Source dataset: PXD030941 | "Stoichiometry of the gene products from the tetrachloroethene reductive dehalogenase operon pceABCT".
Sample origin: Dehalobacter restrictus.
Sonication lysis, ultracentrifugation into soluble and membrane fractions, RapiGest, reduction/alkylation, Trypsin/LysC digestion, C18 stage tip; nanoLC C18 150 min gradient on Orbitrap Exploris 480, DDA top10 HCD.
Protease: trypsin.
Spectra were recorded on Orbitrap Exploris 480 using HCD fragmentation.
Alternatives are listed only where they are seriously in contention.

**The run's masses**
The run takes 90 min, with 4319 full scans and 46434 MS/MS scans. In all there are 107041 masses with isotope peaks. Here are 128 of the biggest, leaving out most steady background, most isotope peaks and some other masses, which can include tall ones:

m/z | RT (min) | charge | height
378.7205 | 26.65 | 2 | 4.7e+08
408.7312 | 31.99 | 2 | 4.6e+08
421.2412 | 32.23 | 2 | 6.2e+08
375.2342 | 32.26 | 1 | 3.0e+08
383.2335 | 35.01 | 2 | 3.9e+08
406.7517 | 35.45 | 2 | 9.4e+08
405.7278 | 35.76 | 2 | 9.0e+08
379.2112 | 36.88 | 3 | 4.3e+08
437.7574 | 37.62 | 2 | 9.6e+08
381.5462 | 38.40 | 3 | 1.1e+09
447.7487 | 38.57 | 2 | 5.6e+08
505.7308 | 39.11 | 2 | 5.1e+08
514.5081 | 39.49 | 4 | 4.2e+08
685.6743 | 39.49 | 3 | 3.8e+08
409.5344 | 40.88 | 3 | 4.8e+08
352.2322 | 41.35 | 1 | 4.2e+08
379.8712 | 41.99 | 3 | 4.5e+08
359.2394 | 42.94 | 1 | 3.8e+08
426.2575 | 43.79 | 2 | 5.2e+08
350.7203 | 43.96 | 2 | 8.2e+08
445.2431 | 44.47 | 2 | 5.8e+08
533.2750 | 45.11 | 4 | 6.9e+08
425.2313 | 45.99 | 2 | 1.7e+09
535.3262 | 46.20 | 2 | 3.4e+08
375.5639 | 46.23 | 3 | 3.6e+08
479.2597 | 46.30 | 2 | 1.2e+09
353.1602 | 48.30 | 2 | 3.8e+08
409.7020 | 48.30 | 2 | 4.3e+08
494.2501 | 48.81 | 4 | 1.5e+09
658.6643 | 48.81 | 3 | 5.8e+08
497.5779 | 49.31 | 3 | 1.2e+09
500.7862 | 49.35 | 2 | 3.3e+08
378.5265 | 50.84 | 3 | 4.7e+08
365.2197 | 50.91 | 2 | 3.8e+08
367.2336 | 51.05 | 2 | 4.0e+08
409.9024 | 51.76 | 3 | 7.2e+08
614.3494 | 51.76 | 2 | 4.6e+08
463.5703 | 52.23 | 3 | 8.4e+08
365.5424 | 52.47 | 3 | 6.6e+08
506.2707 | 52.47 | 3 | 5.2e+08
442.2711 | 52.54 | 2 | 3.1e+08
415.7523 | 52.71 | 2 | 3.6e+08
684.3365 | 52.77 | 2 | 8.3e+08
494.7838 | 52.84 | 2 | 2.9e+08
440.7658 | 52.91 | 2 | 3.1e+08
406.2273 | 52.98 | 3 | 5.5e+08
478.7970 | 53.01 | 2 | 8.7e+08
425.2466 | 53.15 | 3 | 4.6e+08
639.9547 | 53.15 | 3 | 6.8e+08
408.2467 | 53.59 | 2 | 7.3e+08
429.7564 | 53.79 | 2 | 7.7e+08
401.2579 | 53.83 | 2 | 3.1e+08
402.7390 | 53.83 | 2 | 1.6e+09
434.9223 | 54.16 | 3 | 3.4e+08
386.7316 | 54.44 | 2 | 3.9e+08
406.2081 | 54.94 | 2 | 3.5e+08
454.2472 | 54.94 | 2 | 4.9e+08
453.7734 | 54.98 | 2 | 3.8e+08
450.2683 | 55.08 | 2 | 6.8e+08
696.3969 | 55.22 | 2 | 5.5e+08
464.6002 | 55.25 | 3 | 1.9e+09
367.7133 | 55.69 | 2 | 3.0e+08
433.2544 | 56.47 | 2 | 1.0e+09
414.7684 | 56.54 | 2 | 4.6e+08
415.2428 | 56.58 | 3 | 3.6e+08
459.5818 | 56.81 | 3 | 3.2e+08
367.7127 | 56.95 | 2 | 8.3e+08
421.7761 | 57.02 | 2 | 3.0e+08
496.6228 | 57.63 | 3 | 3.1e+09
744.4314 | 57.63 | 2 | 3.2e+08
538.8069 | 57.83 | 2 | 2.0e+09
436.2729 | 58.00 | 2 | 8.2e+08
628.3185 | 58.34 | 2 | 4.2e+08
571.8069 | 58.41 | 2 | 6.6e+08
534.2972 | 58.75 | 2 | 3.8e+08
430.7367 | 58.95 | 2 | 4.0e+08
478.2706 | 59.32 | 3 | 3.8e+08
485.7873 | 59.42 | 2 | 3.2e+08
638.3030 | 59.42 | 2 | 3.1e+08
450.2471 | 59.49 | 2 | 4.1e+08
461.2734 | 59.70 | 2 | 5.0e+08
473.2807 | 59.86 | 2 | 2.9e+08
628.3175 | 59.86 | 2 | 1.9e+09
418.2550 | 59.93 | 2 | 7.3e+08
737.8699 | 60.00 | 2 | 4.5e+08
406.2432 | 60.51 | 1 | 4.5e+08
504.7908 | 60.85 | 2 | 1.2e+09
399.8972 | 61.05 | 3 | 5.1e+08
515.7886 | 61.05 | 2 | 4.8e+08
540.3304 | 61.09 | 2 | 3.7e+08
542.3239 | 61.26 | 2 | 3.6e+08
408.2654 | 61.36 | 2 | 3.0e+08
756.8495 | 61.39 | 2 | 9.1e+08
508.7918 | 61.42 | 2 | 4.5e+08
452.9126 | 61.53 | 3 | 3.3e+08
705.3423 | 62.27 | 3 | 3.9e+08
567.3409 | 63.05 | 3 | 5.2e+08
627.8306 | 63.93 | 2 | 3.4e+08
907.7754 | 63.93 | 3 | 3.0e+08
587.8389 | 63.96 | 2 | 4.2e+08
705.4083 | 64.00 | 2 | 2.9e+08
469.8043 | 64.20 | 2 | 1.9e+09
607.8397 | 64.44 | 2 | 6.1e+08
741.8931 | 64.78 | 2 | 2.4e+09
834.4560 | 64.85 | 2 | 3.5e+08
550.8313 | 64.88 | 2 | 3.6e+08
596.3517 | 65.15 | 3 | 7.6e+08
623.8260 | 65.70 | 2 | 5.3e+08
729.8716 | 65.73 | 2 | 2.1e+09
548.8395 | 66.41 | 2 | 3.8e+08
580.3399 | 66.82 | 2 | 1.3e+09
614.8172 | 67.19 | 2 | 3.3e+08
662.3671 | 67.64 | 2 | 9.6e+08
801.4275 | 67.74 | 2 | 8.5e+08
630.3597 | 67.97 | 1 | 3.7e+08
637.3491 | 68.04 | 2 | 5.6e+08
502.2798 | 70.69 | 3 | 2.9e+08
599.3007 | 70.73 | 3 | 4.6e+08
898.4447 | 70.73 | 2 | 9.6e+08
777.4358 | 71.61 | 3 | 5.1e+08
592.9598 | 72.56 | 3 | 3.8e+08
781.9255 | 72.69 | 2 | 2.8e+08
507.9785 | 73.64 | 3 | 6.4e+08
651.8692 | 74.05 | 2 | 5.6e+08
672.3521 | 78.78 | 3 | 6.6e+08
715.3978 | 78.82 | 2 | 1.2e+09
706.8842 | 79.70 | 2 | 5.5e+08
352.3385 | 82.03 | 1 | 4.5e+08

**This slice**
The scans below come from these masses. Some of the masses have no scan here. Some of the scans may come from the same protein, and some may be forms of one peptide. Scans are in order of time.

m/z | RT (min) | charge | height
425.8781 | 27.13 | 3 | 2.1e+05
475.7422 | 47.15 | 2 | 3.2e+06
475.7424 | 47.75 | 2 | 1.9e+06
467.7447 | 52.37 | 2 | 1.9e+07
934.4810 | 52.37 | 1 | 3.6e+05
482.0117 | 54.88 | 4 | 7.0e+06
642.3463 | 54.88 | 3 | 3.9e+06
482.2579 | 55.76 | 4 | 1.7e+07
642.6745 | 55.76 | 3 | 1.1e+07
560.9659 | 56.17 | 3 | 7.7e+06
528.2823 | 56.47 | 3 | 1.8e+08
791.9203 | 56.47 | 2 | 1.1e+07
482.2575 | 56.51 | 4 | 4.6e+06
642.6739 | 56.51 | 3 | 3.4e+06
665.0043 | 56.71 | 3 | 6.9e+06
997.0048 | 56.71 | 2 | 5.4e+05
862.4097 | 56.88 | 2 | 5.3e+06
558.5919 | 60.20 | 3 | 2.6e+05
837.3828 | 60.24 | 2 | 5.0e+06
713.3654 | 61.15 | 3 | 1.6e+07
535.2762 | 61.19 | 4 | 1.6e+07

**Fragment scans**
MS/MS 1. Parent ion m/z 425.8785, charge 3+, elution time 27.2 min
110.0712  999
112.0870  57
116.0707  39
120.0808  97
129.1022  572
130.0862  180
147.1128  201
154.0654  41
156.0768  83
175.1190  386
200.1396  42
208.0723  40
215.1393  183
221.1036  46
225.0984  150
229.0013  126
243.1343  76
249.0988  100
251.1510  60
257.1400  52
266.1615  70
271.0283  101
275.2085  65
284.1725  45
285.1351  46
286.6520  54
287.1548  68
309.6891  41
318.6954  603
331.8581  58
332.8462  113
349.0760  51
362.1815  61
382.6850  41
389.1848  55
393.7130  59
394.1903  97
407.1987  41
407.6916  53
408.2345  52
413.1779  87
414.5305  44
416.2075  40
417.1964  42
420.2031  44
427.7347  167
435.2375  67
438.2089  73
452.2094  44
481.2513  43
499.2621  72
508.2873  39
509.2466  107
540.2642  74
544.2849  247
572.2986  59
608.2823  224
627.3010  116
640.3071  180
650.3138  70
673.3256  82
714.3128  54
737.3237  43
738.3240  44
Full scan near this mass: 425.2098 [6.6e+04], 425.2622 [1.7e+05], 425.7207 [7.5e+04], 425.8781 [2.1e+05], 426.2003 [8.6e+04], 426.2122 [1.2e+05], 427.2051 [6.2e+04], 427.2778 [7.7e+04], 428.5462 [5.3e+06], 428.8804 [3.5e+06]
Fragment matches: no assignments
Hits: no reliable match

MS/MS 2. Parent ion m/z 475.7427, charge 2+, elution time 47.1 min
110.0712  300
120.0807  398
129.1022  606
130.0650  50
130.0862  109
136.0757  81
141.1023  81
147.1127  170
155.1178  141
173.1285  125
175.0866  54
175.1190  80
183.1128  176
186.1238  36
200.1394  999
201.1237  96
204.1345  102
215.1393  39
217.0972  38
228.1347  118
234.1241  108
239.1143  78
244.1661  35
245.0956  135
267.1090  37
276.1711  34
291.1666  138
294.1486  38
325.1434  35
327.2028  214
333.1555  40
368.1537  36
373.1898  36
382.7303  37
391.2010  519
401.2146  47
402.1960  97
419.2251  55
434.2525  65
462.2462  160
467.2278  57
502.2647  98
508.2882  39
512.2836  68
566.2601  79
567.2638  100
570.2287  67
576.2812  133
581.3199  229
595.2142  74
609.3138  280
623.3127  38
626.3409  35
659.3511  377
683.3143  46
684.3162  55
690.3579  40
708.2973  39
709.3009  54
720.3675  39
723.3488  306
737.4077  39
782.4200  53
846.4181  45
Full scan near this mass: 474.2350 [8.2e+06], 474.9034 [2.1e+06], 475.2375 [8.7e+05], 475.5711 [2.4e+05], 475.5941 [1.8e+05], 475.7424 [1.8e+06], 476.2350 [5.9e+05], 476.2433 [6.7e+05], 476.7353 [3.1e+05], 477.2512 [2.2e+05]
Fragment matches:
* 147.1127 = y(1)
* 294.1486 = y(2)
* 391.2010 = y(3)
* 576.2812 = y(5)
* 723.3488 = y(6)
* 228.1347 = b(2)
* 129.1022 = y(1)-H2O
* 130.0862 = y(1)-NH3
* 327.2028 = y(3)-CH4SO
* 373.1898 = y(3)-H2O
* 512.2836 = y(5)-CH4SO
* 659.3511 = y(6)-CH4SO
* 200.1394 = a(2)
* 467.2278 = prec-NH3++
* 333.1555 = FGQ internal
* 120.0807 = imm. F
Hits:
* NIFGQPM(+15.99)K, probability 98%
Source protein: Pyruvate:ferredoxin oxidoreductase (nifJ, A0A857DFJ8)

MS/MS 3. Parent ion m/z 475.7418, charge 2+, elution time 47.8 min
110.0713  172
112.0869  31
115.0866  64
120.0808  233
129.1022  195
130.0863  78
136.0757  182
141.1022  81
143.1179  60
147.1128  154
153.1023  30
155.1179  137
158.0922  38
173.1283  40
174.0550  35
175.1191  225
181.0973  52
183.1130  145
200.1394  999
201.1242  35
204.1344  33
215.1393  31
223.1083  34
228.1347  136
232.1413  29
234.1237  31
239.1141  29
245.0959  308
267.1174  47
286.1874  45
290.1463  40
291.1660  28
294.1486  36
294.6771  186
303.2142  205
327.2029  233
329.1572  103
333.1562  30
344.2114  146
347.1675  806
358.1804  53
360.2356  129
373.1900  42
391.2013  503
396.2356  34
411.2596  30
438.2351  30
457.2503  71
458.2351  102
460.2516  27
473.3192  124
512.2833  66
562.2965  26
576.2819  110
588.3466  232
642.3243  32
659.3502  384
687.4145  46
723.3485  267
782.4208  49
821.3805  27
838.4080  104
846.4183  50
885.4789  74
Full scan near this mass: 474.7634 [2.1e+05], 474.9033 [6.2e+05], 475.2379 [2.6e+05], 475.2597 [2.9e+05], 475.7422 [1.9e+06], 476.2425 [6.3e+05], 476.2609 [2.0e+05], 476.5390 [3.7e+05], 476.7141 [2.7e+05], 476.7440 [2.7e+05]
Same precursor as scan 2. The peaks in common include that scan's b(2), y(1), y(2), y(3), y(5) and y(6).
Fragment matches:
* 147.1128 = y(1)
* 294.1486 = y(2)
* 391.2013 = y(3)
* 576.2819 = y(5)
* 723.3485 = y(6)
* 228.1347 = b(2)
* 129.1022 = y(1)-H2O
* 130.0863 = y(1)-NH3
* 327.2029 = y(3)-CH4SO
* 373.1900 = y(3)-H2O
* 512.2833 = y(5)-CH4SO
* 659.3502 = y(6)-CH4SO
* 358.1804 = b(3)-NH3
* 200.1394 = a(2)
* 333.1562 = FGQ internal
* 120.0808 = imm. F
Hits:
* NIFGQPM(+15.99)K, probability 98%
Source protein: Pyruvate:ferredoxin oxidoreductase (nifJ, A0A857DFJ8)

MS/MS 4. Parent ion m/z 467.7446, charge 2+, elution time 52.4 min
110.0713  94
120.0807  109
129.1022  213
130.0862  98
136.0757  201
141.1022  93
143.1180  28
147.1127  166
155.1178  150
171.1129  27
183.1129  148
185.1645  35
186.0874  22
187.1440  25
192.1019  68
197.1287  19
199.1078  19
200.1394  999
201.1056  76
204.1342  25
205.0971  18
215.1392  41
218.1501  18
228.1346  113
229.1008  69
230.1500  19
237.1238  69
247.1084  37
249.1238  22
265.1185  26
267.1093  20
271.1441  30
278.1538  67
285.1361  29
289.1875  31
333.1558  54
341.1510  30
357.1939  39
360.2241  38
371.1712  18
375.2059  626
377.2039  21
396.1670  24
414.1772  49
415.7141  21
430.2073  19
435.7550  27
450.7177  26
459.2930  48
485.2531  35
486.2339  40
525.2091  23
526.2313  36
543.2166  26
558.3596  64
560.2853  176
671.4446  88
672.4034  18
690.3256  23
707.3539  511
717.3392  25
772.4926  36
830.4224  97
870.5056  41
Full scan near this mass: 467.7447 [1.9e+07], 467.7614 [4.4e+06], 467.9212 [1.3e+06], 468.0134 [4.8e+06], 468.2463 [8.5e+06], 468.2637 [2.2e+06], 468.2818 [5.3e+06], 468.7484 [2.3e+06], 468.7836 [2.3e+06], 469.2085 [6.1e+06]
Relative to scan 3, this peptide measures about 15.99 Da lighter. Recurring here: that scan's b(2) and y(1). Moved by the same mass: scan 3's y(2) to 278.1538, y(6) to 707.3539.
Fragment matches:
* 147.1127 = y(1)
* 278.1538 = y(2)
* 707.3539 = y(6)
* 228.1346 = b(2)
* 375.2059 = b(3)
* 560.2853 = b(5)
* 129.1022 = y(1)-H2O
* 130.0862 = y(1)-NH3
* 485.2531 = y(4)-H2O
* 486.2339 = y(4)-NH3
* 690.3256 = y(6)-NH3
* 357.1939 = b(3)-H2O
* 200.1394 = a(2)
* 186.0874 = GQ internal
* 201.1056 = PM-CO internal
* 205.0971 = FG internal
* 229.1008 = PM internal
* 333.1558 = FGQ internal
* 430.2073 = FGQP internal
* 120.0807 = imm. F
Hits:
* NIFGQPMK, probability 99%
Source protein: Pyruvate:ferredoxin oxidoreductase (nifJ, A0A857DFJ8)
Apparently also in the isolation window: YTLVVAAAK (2+, m/z 468.28): y(2) 218.1501, b(2) 265.1185, y(3) 289.1875, y(4) 360.2241, y(5) 459.2930, y(6) 558.3596, y(7) 671.4446, y(8) 772.4926

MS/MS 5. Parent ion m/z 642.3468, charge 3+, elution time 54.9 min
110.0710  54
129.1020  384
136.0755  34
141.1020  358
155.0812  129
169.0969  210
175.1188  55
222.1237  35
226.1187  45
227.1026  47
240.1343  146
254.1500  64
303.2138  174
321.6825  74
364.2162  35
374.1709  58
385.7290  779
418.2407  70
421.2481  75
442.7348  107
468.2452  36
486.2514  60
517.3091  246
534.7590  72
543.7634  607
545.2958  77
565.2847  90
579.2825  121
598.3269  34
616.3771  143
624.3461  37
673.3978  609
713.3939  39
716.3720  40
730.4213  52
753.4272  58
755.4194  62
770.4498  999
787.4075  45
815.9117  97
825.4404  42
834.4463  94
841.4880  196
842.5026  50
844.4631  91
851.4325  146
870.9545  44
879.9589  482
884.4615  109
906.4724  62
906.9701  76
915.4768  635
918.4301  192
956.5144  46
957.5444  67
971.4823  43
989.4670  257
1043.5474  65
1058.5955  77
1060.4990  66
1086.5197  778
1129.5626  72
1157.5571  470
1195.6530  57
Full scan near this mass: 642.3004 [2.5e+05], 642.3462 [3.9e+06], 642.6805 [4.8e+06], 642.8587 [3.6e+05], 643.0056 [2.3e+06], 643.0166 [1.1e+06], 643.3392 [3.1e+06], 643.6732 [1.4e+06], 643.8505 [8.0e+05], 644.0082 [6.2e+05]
Fragment matches:
* 175.1188 = y(1)
* 673.3978 = y(7)
* 730.4213 = y(8)
* 844.4631 = y(9)
* 957.5444 = y(10)
* 1058.5955 = y(11)
* 1195.6530 = y(12)
* 598.3269 = y(12)++
* 834.4463 = y(16)++
* 713.3939 = y(8)-NH3
* 825.4404 = y(16)-H2O++
* 240.1343 = b(2)-H2O
* 169.0969 = b(3)-H2O++
* 110.0710 = imm. H
Hits:
* EKPEFVHTLNGSGLAIGR, probability 90%
Source protein: Serine--tRNA ligase (serS, A0A857DFW0)

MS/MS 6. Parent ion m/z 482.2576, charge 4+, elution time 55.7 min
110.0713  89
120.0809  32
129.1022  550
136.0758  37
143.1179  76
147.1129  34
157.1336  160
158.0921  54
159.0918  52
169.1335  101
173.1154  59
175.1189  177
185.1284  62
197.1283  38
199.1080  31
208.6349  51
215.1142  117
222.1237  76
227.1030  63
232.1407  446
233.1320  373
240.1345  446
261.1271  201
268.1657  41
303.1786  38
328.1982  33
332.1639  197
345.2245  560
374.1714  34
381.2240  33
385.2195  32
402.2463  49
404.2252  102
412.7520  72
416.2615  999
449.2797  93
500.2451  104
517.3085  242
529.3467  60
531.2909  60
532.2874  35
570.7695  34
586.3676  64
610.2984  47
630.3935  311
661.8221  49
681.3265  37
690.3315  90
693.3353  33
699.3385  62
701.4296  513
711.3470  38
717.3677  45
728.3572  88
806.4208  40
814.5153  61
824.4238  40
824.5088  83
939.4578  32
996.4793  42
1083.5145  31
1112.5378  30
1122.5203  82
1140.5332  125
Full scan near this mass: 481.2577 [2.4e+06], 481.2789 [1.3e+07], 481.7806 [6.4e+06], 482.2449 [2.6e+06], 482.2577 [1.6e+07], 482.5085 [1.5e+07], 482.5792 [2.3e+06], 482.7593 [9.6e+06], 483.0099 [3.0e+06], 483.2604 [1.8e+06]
Fragment matches:
* 175.1189 = y(1)
* 232.1407 = y(2)
* 345.2245 = y(3)
* 173.1154 = y(3)++
* 416.2615 = y(4)
* 208.6349 = y(4)++
* 529.3467 = y(5)
* 586.3676 = y(6)
* 699.3385 = b(13)++
* 158.0921 = y(1)-NH3
* 215.1142 = y(2)-NH3
* 328.1982 = y(3)-NH3
* 240.1345 = b(2)-H2O
* 532.2874 = b(9)-H2O++
* 661.8221 = b(12)-H2O++
* 690.3315 = b(13)-H2O++
* 157.1336 = LA-CO internal
* 185.1284 = LA internal
* 199.1080 = PE-CO internal
* 227.1030 = PE internal
* 374.1714 = PEF internal
* 610.2984 = PEFVH internal
* 711.3470 = PEFVHT internal
* 110.0713 = imm. H
* 120.0809 = imm. F
Hits:
* EKPEFVHTLN(+0.98)GSGLAIGR, probability 75%
Source protein: Serine--tRNA ligase (serS, A0A857DFW0), if the peptide is right

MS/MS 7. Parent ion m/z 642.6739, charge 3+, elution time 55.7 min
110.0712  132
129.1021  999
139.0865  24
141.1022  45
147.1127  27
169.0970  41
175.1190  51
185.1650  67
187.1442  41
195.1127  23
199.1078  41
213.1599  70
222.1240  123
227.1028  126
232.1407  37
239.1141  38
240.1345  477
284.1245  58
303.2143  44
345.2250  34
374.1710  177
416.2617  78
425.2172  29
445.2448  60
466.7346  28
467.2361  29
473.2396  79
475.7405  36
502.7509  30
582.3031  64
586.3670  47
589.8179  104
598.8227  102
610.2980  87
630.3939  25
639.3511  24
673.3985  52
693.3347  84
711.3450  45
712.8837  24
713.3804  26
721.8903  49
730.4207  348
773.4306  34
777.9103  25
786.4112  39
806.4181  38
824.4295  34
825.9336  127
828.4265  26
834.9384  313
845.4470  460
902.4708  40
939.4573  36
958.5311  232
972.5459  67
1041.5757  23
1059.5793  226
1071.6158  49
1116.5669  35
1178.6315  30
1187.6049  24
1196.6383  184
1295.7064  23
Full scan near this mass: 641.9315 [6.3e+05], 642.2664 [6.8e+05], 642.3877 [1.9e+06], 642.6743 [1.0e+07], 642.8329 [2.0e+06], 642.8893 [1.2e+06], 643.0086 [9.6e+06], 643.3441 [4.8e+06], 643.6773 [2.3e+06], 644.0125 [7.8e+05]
Compared with scan 5, the neutral mass is about 0.98 Da heavier. The peaks in common include scan 5's y(1), y(7) and y(8). Moved by the same mass, divided by the ion's charge: scan 5's y(9) to 845.4470, y(10) to 958.5311, y(11) to 1059.5793, y(12) to 1196.6383, y(12)++ to 598.8227.
Fragment matches:
* 175.1190 = y(1)
* 232.1407 = y(2)
* 345.2250 = y(3)
* 416.2617 = y(4)
* 586.3670 = y(6)
* 673.3985 = y(7)
* 730.4207 = y(8)
* 845.4470 = y(9)
* 958.5311 = y(10)
* 1059.5793 = y(11)
* 1196.6383 = y(12)
* 598.8227 = y(12)++
* 1295.7064 = y(13)
* 721.8903 = y(14)++
* 786.4112 = y(15)++
* 834.9384 = y(16)++
* 828.4265 = y(9)-NH3
* 1041.5757 = y(11)-H2O
* 1178.6315 = y(12)-H2O
* 589.8179 = y(12)-H2O++
* 639.3511 = y(13)-H2O++
* 712.8837 = y(14)-H2O++
* 825.9336 = y(16)-H2O++
* 240.1345 = b(2)-H2O
* 169.0970 = b(3)-H2O++
* 425.2172 = b(7)-H2O++
* 475.7405 = b(8)-H2O++
* 199.1078 = PE-CO internal
* 227.1028 = PE internal
* 239.1141 = HT internal
* 374.1710 = PEF internal
* 473.2396 = PEFV internal
* 610.2980 = PEFVH internal
* 711.3450 = PEFVHT internal
* 110.0712 = imm. H
* 713.3804 = y(14)-H2O++ isotope
Hits:
* EKPEFVHTLN(+0.98)GSGLAIGR, probability 99%
Source protein: Serine--tRNA ligase (serS, A0A857DFW0)

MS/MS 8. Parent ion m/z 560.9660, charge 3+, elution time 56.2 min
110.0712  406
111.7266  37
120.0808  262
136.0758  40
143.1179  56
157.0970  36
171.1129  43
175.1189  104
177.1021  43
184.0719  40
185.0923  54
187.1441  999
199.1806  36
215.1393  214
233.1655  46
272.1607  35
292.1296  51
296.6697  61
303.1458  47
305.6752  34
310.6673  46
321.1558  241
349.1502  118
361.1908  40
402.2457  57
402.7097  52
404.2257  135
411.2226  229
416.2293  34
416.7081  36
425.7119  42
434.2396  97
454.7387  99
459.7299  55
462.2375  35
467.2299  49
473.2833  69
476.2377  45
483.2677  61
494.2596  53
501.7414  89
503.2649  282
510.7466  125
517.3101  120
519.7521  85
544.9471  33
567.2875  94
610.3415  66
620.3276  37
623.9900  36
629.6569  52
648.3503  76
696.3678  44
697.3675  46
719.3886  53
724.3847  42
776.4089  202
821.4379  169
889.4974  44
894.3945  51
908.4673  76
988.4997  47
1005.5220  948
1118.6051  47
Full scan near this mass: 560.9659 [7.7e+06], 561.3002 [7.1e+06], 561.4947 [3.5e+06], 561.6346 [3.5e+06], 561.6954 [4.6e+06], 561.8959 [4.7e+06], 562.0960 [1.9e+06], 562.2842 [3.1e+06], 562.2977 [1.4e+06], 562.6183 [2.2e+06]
Fragment matches: no assignments
Hits: unidentified
Several fragments fit a peptide of similar m/z: GRPATHTETSILFHTQHLGAMLTQR (5+, m/z 561.49): y(1) 175.1189, y(3) 404.2257, b(5) 483.2677, y(4) 517.3101, b(6) 620.3276, y(5) 648.3503, y(6) 719.3886, y(7) 776.4089, y(8) 889.4974

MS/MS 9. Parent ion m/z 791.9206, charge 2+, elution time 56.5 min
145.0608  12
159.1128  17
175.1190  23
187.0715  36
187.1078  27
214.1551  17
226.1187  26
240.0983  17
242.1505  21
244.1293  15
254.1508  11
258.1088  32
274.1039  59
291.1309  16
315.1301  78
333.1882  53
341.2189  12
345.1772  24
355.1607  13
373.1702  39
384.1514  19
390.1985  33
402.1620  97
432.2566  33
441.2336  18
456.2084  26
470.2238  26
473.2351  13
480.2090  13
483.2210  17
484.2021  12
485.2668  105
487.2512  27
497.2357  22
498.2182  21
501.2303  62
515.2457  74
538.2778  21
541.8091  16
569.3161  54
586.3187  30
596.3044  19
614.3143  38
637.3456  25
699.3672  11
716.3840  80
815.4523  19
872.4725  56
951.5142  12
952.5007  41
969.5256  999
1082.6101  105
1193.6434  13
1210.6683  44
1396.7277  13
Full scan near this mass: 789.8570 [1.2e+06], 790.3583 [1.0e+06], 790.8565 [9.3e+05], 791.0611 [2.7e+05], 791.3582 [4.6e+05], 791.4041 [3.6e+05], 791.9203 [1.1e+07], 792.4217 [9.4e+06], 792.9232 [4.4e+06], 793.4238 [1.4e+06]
Fragment matches:
* 175.1190 = y(1)
* 333.1882 = y(3)
* 432.2566 = y(4)
* 569.3161 = y(5)
* 716.3840 = y(6)
* 815.4523 = y(7)
* 872.4725 = y(8)
* 969.5256 = y(9)
* 485.2668 = y(9)++
* 1082.6101 = y(10)
* 541.8091 = y(10)++
* 1210.6683 = y(11)
* 1396.7277 = y(13)
* 187.1078 = b(2)
* 244.1293 = b(3)
* 373.1702 = b(4)
* 501.2303 = b(5)
* 614.3143 = b(6)
* 951.5142 = y(9)-H2O
* 952.5007 = y(9)-NH3
* 1193.6434 = y(11)-NH3
* 226.1187 = b(3)-H2O
* 355.1607 = b(4)-H2O
* 483.2210 = b(5)-H2O
* 484.2021 = b(5)-NH3
* 596.3044 = b(6)-H2O
* 159.1128 = a(2)
* 345.1772 = a(4)
* 473.2351 = a(5)
* 586.3187 = a(6)
* 145.0608 = SG internal
* 187.0715 = GE internal
* 214.1551 = QL-CO internal
* 240.0983 = EQ-H2O internal
* 242.1505 = QL internal
* 254.1508 = PGV internal
* 258.1088 = EQ internal
* 274.1039 = SGE internal
* 315.1301 = GEQ internal
* 402.1620 = SGEQ internal
* 538.2778 = PGVFH internal
* 637.3456 = PGVFHV internal
Hits:
* VSGEQLPGVFHVSAR, probability 99%
Source protein: Pyruvate:ferredoxin oxidoreductase (nifJ, A0A857DFJ8)

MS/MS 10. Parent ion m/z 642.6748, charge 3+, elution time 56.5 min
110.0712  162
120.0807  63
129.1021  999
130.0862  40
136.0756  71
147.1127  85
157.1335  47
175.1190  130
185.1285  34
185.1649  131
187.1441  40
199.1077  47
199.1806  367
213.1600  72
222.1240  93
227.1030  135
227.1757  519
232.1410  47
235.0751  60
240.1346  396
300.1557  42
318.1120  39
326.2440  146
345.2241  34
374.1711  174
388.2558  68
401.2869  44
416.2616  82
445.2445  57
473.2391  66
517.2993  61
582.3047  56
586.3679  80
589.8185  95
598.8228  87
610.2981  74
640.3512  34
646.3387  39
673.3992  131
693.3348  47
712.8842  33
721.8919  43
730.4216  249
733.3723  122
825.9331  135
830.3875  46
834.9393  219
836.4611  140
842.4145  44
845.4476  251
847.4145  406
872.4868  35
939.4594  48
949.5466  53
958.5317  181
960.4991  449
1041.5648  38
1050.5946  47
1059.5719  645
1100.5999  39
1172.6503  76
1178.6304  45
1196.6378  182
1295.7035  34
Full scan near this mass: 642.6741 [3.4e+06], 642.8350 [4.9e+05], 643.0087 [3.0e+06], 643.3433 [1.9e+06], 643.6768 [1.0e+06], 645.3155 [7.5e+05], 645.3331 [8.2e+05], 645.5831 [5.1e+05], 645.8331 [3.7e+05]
The same precursor as scan 7. The peaks in common include that scan's y(9), y(10), y(11), y(12), y(12)++, y(13), y(14)++ and y(16)++.
Fragment matches:
* 175.1190 = y(1)
* 232.1410 = y(2)
* 345.2241 = y(3)
* 416.2616 = y(4)
* 586.3679 = y(6)
* 673.3992 = y(7)
* 730.4216 = y(8)
* 845.4476 = y(9)
* 958.5317 = y(10)
* 1059.5719 = y(11)
* 1196.6378 = y(12)
* 598.8228 = y(12)++
* 1295.7035 = y(13)
* 721.8919 = y(14)++
* 834.9393 = y(16)++
* 1041.5648 = y(11)-H2O
* 1178.6304 = y(12)-H2O
* 589.8185 = y(12)-H2O++
* 712.8842 = y(14)-H2O++
* 825.9331 = y(16)-H2O++
* 240.1346 = b(2)-H2O
* 374.1711 = PEF internal
* 473.2391 = PEFV internal
* 610.2981 = PEFVH internal
* 110.0712 = imm. H
* 120.0807 = imm. F
Hits:
* EKPEFVHTLN(+0.98)GSGLAIGR, probability 99%
Source protein: Serine--tRNA ligase (serS, A0A857DFW0)

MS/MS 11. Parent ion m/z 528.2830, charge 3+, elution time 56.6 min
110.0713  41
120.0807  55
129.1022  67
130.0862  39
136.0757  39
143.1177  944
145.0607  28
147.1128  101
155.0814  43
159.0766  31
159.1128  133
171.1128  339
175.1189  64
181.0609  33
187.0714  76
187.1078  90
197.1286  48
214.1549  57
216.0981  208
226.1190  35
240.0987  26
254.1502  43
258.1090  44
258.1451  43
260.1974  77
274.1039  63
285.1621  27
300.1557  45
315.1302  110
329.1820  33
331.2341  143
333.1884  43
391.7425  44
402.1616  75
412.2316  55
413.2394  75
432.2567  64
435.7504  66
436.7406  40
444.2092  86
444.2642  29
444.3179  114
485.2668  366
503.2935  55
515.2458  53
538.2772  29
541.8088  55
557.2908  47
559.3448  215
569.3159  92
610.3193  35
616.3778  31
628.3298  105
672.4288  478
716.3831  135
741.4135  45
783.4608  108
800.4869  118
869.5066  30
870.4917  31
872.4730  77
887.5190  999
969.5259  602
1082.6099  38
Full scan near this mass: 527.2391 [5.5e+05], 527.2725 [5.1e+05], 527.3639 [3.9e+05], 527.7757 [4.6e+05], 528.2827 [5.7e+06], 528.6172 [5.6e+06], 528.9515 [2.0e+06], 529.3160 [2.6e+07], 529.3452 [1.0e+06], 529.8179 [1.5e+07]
The same neutral mass as scan 9, at another charge and at about the same time. Recurring here: that scan's y(4), y(5), y(6), y(8), y(9), y(9)++, y(10) and y(10)++.
Fragment matches:
* 175.1189 = y(1)
* 333.1884 = y(3)
* 432.2567 = y(4)
* 569.3159 = y(5)
* 285.1621 = y(5)++
* 716.3831 = y(6)
* 872.4730 = y(8)
* 436.7406 = y(8)++
* 969.5259 = y(9)
* 485.2668 = y(9)++
* 1082.6099 = y(10)
* 541.8088 = y(10)++
* 187.1078 = b(2)
* 226.1190 = b(3)-H2O
* 159.1128 = a(2)
* 254.1502 = PGV internal
* 258.1451 = VSA internal
* 274.1039 = SGE internal
* 315.1302 = GEQ internal
* 402.1616 = SGEQ internal
* 538.2772 = PGVFH internal
* 110.0713 = imm. H
* 120.0807 = imm. F
Hits:
* VSGEQLPGVFHVSAR, probability 99%
Source protein: Pyruvate:ferredoxin oxidoreductase (nifJ, A0A857DFJ8)

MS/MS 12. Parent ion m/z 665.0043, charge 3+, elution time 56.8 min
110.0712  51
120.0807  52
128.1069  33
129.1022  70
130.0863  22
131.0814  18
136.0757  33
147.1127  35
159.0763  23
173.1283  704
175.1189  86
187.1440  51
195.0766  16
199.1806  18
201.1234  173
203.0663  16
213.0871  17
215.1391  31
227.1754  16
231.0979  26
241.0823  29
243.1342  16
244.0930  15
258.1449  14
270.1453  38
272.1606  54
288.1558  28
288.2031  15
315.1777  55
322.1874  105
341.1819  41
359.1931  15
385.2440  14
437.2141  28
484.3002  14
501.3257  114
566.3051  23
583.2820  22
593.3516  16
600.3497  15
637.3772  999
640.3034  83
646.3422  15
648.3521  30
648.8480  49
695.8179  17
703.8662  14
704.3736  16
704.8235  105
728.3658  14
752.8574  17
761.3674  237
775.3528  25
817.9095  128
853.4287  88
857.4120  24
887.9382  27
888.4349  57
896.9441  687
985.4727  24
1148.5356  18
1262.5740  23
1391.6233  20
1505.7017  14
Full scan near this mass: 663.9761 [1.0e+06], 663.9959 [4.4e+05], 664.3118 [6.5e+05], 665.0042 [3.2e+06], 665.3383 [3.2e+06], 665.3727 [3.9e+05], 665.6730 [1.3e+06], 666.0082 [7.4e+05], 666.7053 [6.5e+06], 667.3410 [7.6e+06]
Fragment matches:
* 175.1189 = y(1)
* 288.2031 = y(2)
* 501.3257 = y(4)
* 583.2820 = y(9)++
* 640.3034 = y(10)++
* 704.8235 = y(11)++
* 761.3674 = y(12)++
* 817.9095 = y(13)++
* 853.4287 = y(14)++
* 896.9441 = y(15)++
* 201.1234 = b(2)
* 288.1558 = b(3)
* 359.1931 = b(4)
* 484.3002 = y(4)-NH3
* 728.3658 = y(6)-NH3
* 857.4120 = y(7)-NH3
* 985.4727 = y(8)-NH3
* 1148.5356 = y(9)-NH3
* 1262.5740 = y(10)-NH3
* 1391.6233 = y(11)-NH3
* 695.8179 = y(11)-H2O++
* 752.8574 = y(12)-NH3++
* 887.9382 = y(15)-H2O++
* 888.4349 = y(15)-NH3++
* 270.1453 = b(3)-H2O
* 341.1819 = b(4)-H2O
* 173.1283 = a(2)
* 131.0814 = SA-CO internal
* 159.0763 = SA internal
* 199.1806 = IL-CO internal
* 215.1391 = LE-CO internal
* 227.1754 = IL internal
* 243.1342 = LE internal
* 244.0930 = EN internal
* 258.1449 = VSA internal
* 272.1606 = SAI internal
* 385.2440 = SAIL internal
* 136.0757 = imm. Y
Hits:
* TVSAILENYQEEDGRIR, probability 99%
Source protein: Serine--tRNA ligase (serS, A0A857DFW0)

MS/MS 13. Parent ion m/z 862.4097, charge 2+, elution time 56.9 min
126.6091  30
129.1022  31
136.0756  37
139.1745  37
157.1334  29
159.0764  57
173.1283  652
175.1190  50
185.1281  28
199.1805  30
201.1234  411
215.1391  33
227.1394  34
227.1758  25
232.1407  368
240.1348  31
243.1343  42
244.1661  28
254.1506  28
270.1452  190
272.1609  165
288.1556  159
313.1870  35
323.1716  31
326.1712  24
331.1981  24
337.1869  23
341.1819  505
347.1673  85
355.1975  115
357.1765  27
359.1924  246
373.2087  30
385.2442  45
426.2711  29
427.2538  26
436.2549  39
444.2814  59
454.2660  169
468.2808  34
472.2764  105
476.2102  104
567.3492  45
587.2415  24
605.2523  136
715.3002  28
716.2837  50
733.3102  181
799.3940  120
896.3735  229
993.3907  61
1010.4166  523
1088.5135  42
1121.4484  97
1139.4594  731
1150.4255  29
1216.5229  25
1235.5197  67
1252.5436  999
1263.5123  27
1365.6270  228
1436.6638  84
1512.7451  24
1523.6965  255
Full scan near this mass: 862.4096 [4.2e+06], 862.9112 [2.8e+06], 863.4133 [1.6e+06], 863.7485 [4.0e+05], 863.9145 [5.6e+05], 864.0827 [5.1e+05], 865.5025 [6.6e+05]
Compared with scan 12, this peptide measures about 269.19 Da lighter. Recurring here: that scan's b(2), b(3), b(4) and y(1). Shifted by that mass: scan 12's y(4) to 232.1407 (y(2) here).
Fragment matches:
* 175.1190 = y(1)
* 232.1407 = y(2)
* 347.1673 = y(3)
* 476.2102 = y(4)
* 605.2523 = y(5)
* 733.3102 = y(6)
* 896.3735 = y(7)
* 1010.4166 = y(8)
* 1139.4594 = y(9)
* 1252.5436 = y(10)
* 1365.6270 = y(11)
* 1436.6638 = y(12)
* 1523.6965 = y(13)
* 201.1234 = b(2)
* 288.1556 = b(3)
* 359.1924 = b(4)
* 472.2764 = b(5)
* 587.2415 = y(5)-H2O
* 715.3002 = y(6)-H2O
* 716.2837 = y(6)-NH3
* 993.3907 = y(8)-NH3
* 1121.4484 = y(9)-H2O
* 1235.5197 = y(10)-NH3
* 270.1452 = b(3)-H2O
* 341.1819 = b(4)-H2O
* 454.2660 = b(5)-H2O
* 567.3492 = b(6)-H2O
* 173.1283 = a(2)
* 331.1981 = a(4)
* 444.2814 = a(5)
* 157.1334 = AI-CO internal
* 159.0764 = SA internal
* 185.1281 = AI internal
* 199.1805 = IL-CO internal
* 215.1391 = LE-CO internal
* 227.1758 = IL internal
* 243.1343 = LE internal
* 254.1506 = SAI-H2O internal
* 272.1609 = SAI internal
* 357.1765 = LEN internal
* 385.2442 = SAIL internal
* 427.2538 = AILE internal
* 136.0756 = imm. Y
Hits:
* TVSAILENYQEEDGR, probability 99%
Source protein: Serine--tRNA ligase (serS, A0A857DFW0)

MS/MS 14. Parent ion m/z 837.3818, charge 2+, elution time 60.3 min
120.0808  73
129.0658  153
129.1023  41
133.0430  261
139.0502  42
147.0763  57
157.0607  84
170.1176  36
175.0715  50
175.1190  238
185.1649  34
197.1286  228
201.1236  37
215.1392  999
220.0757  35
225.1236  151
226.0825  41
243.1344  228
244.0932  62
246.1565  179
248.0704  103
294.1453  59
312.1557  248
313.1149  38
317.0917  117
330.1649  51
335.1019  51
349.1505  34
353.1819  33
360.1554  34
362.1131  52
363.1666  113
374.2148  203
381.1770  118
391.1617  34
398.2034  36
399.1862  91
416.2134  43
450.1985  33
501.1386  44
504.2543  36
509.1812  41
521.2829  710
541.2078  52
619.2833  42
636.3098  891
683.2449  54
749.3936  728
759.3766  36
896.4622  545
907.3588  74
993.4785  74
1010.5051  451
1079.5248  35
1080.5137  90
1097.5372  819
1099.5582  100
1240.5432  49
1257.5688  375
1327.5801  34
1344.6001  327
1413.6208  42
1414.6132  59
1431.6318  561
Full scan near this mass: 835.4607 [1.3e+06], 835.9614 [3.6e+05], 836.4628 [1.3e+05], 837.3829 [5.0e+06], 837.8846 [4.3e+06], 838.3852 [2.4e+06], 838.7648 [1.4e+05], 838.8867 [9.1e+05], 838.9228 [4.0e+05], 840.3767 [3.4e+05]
Fragment matches:
* 175.1190 = y(1)
* 246.1565 = y(2)
* 374.2148 = y(3)
* 521.2829 = y(4)
* 636.3098 = y(5)
* 749.3936 = y(6)
* 896.4622 = y(7)
* 1010.5051 = y(8)
* 1097.5372 = y(9)
* 1257.5688 = y(10)
* 1344.6001 = y(11)
* 1431.6318 = y(12)
* 243.1344 = b(2)
* 330.1649 = b(3)
* 504.2543 = y(4)-NH3
* 619.2833 = y(5)-NH3
* 993.4785 = y(8)-NH3
* 1079.5248 = y(9)-H2O
* 1080.5137 = y(9)-NH3
* 1240.5432 = y(10)-NH3
* 1327.5801 = y(11)-NH3
* 1413.6208 = y(12)-H2O
* 1414.6132 = y(12)-NH3
* 225.1236 = b(2)-H2O
* 312.1557 = b(3)-H2O
* 399.1862 = b(4)-H2O
* 907.3588 = b(8)-H2O
* 215.1392 = a(2)
* 147.0763 = SS-CO internal
* 157.0607 = SS-H2O internal
* 175.0715 = SS internal
* 201.1236 = IS internal
* 220.0757 = SC(+57.02)-CO internal
* 248.0704 = SC(+57.02) internal
* 317.0917 = SSC(+57.02)-H2O internal
* 335.1019 = SSC(+57.02) internal
* 349.1505 = SNF internal
* 362.1131 = C(+57.02)SN internal
* 391.1617 = DFQ internal
* 509.1812 = C(+57.02)SNF internal
* 120.0808 = imm. F
* 133.0430 = imm. C(cam)
Hits:
* EISSC(+57.02)SNFIDFQAR, probability 99%
Source protein: Serine--tRNA ligase (serS, A0A857DFW0)

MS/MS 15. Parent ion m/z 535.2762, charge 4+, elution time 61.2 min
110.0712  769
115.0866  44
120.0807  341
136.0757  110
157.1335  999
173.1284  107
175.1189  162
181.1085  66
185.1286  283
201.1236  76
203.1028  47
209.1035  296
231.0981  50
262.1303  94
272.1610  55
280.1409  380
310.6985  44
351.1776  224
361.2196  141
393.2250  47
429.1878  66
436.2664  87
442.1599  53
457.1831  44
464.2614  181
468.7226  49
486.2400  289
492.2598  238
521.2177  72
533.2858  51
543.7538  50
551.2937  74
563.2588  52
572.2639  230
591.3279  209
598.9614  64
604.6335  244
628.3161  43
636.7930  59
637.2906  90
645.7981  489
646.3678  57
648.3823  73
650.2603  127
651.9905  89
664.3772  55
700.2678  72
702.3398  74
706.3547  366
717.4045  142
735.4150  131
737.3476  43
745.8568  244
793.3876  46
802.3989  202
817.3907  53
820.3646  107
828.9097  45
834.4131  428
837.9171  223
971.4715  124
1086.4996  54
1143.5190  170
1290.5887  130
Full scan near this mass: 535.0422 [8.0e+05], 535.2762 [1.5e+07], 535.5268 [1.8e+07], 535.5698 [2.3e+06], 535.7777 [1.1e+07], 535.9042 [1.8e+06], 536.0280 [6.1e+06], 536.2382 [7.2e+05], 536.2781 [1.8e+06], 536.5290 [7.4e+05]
Fragment matches:
* 175.1189 = y(1)
* 361.2196 = y(3)
* 492.2598 = y(4)
* 591.3279 = y(5)
* 706.3547 = y(6)
* 834.4131 = y(7)
* 971.4715 = y(8)
* 486.2400 = y(8)++
* 1086.4996 = y(9)
* 543.7538 = y(9)++
* 1143.5190 = y(10)
* 572.2639 = y(10)++
* 1290.5887 = y(11)
* 645.7981 = y(11)++
* 702.3398 = y(12)++
* 745.8568 = y(13)++
* 802.3989 = y(14)++
* 837.9171 = y(15)++
* 604.6335 = y(16)+++
* 628.3161 = y(17)+++
* 651.9905 = y(18)+++
* 185.1286 = b(2)
* 464.2614 = b(5)
* 648.3823 = b(7)
* 735.4150 = b(8)
* 817.3907 = y(7)-NH3
* 563.2588 = y(10)-H2O++
* 636.7930 = y(11)-H2O++
* 637.2906 = y(11)-NH3++
* 737.3476 = y(13)-NH3++
* 793.3876 = y(14)-H2O++
* 828.9097 = y(15)-H2O++
* 717.4045 = b(8)-H2O
* 157.1335 = a(2)
* 436.2664 = a(5)
* 173.1284 = LS-CO internal
* 181.1085 = AH-CO internal
* 201.1236 = LS internal
* 209.1035 = AH internal
* 272.1610 = ALS internal
* 280.1409 = AAH internal
* 351.1776 = AAHA internal
* 393.2250 = LAAH internal
* 457.1831 = FGDH internal
* 110.0712 = imm. H
* 120.0807 = imm. F
Hits:
* ALAAHALSIFGDHQDVMSVR, probability 99%
Source protein: Pyruvate:ferredoxin oxidoreductase (nifJ, A0A857DFJ8)

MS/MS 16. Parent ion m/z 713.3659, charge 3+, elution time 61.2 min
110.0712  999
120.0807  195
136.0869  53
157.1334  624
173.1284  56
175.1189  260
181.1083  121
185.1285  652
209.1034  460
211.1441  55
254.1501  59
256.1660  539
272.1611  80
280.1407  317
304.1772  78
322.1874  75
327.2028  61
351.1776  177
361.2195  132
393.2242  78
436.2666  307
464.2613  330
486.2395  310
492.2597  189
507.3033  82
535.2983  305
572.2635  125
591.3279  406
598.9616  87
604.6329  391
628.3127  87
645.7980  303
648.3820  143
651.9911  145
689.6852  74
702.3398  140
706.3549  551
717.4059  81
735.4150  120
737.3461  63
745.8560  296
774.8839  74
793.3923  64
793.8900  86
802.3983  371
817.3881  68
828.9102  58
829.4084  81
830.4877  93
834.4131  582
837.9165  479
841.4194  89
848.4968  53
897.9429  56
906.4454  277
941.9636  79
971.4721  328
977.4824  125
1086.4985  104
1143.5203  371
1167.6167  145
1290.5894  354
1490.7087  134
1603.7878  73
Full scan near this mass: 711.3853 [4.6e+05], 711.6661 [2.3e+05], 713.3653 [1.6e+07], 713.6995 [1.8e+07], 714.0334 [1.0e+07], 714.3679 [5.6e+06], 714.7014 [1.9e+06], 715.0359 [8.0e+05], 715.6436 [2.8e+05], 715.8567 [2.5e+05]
Same neutral mass as scan 15, at another charge and at about the same time. Recurring here: that scan's y(11), y(11)++, y(12)++, y(13)++, y(14)++, y(15)++, y(17)+++ and y(18)+++.
Fragment matches:
* 175.1189 = y(1)
* 361.2195 = y(3)
* 492.2597 = y(4)
* 591.3279 = y(5)
* 706.3549 = y(6)
* 834.4131 = y(7)
* 971.4721 = y(8)
* 486.2395 = y(8)++
* 1086.4985 = y(9)
* 1143.5203 = y(10)
* 572.2635 = y(10)++
* 1290.5894 = y(11)
* 645.7980 = y(11)++
* 702.3398 = y(12)++
* 1490.7087 = y(13)
* 745.8560 = y(13)++
* 1603.7878 = y(14)
* 802.3983 = y(14)++
* 837.9165 = y(15)++
* 906.4454 = y(16)++
* 941.9636 = y(17)++
* 628.3127 = y(17)+++
* 977.4824 = y(18)++
* 651.9911 = y(18)+++
* 689.6852 = y(19)+++
* 185.1285 = b(2)
* 256.1660 = b(3)
* 327.2028 = b(4)
* 464.2613 = b(5)
* 535.2983 = b(6)
* 648.3820 = b(7)
* 735.4150 = b(8)
* 848.4968 = b(9)
* 1167.6167 = b(12)
* 817.3881 = y(7)-NH3
* 737.3461 = y(13)-NH3++
* 793.3923 = y(14)-H2O++
* 793.8900 = y(14)-NH3++
* 828.9102 = y(15)-H2O++
* 829.4084 = y(15)-NH3++
* 717.4059 = b(8)-H2O
* 830.4877 = b(9)-H2O
* 157.1334 = a(2)
* 436.2666 = a(5)
* 507.3033 = a(6)
* 181.1083 = AH-CO internal
* 209.1034 = AH internal
* 254.1501 = ALS-H2O internal
* 272.1611 = ALS internal
* 280.1407 = AAH internal
* 322.1874 = HAL internal
* 351.1776 = AAHA internal
* 393.2242 = LAAH internal
* 110.0712 = imm. H
* 120.0807 = imm. F
Hits:
* ALAAHALSIFGDHQDVMSVR, probability 99%
Source protein: Pyruvate:ferredoxin oxidoreductase (nifJ, A0A857DFJ8)

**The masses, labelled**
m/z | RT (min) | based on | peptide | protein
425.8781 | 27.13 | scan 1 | unlabelled | -
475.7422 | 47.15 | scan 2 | NIFGQPM(+15.99)K | nifJ
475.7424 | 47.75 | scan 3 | NIFGQPM(+15.99)K | nifJ
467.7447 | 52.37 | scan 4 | NIFGQPMK | nifJ
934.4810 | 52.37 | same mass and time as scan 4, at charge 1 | NIFGQPMK | nifJ
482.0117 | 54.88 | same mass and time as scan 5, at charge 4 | EKPEFVHTLNGSGLAIGR | serS
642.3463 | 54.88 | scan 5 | EKPEFVHTLNGSGLAIGR | serS
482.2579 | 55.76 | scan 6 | EKPEFVHTLN(+0.98)GSGLAIGR (uncertain) | serS, if the peptide is right
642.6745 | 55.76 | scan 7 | EKPEFVHTLN(+0.98)GSGLAIGR | serS
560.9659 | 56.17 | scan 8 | unlabelled | -
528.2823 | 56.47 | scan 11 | VSGEQLPGVFHVSAR | nifJ
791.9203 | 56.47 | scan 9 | VSGEQLPGVFHVSAR | nifJ
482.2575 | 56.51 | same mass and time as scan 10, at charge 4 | EKPEFVHTLN(+0.98)GSGLAIGR | serS
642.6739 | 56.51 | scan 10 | EKPEFVHTLN(+0.98)GSGLAIGR | serS
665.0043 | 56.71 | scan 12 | TVSAILENYQEEDGRIR | serS
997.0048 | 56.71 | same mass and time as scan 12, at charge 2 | TVSAILENYQEEDGRIR | serS
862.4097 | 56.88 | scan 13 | TVSAILENYQEEDGR | serS
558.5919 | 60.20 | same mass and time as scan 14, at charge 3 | EISSC(+57.02)SNFIDFQAR | serS
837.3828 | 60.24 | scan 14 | EISSC(+57.02)SNFIDFQAR | serS
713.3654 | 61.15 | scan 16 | ALAAHALSIFGDHQDVMSVR | nifJ
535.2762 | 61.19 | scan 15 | ALAAHALSIFGDHQDVMSVR | nifJ

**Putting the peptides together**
- Scans 2, 3, 4, 9, 11, 15 and 16: 3 peptides of Pyruvate:ferredoxin oxidoreductase (nifJ, A0A857DFJ8). These scans cover residues 49-56 and 99-133 of its 1178 residues.
- Scans 5, 7, 10, 12, 13 and 14: 4 peptides of Serine--tRNA ligase (serS, A0A857DFW0). These scans cover residues 347-360 and 372-406 of its 421 residues. Scan 6 may belong here too.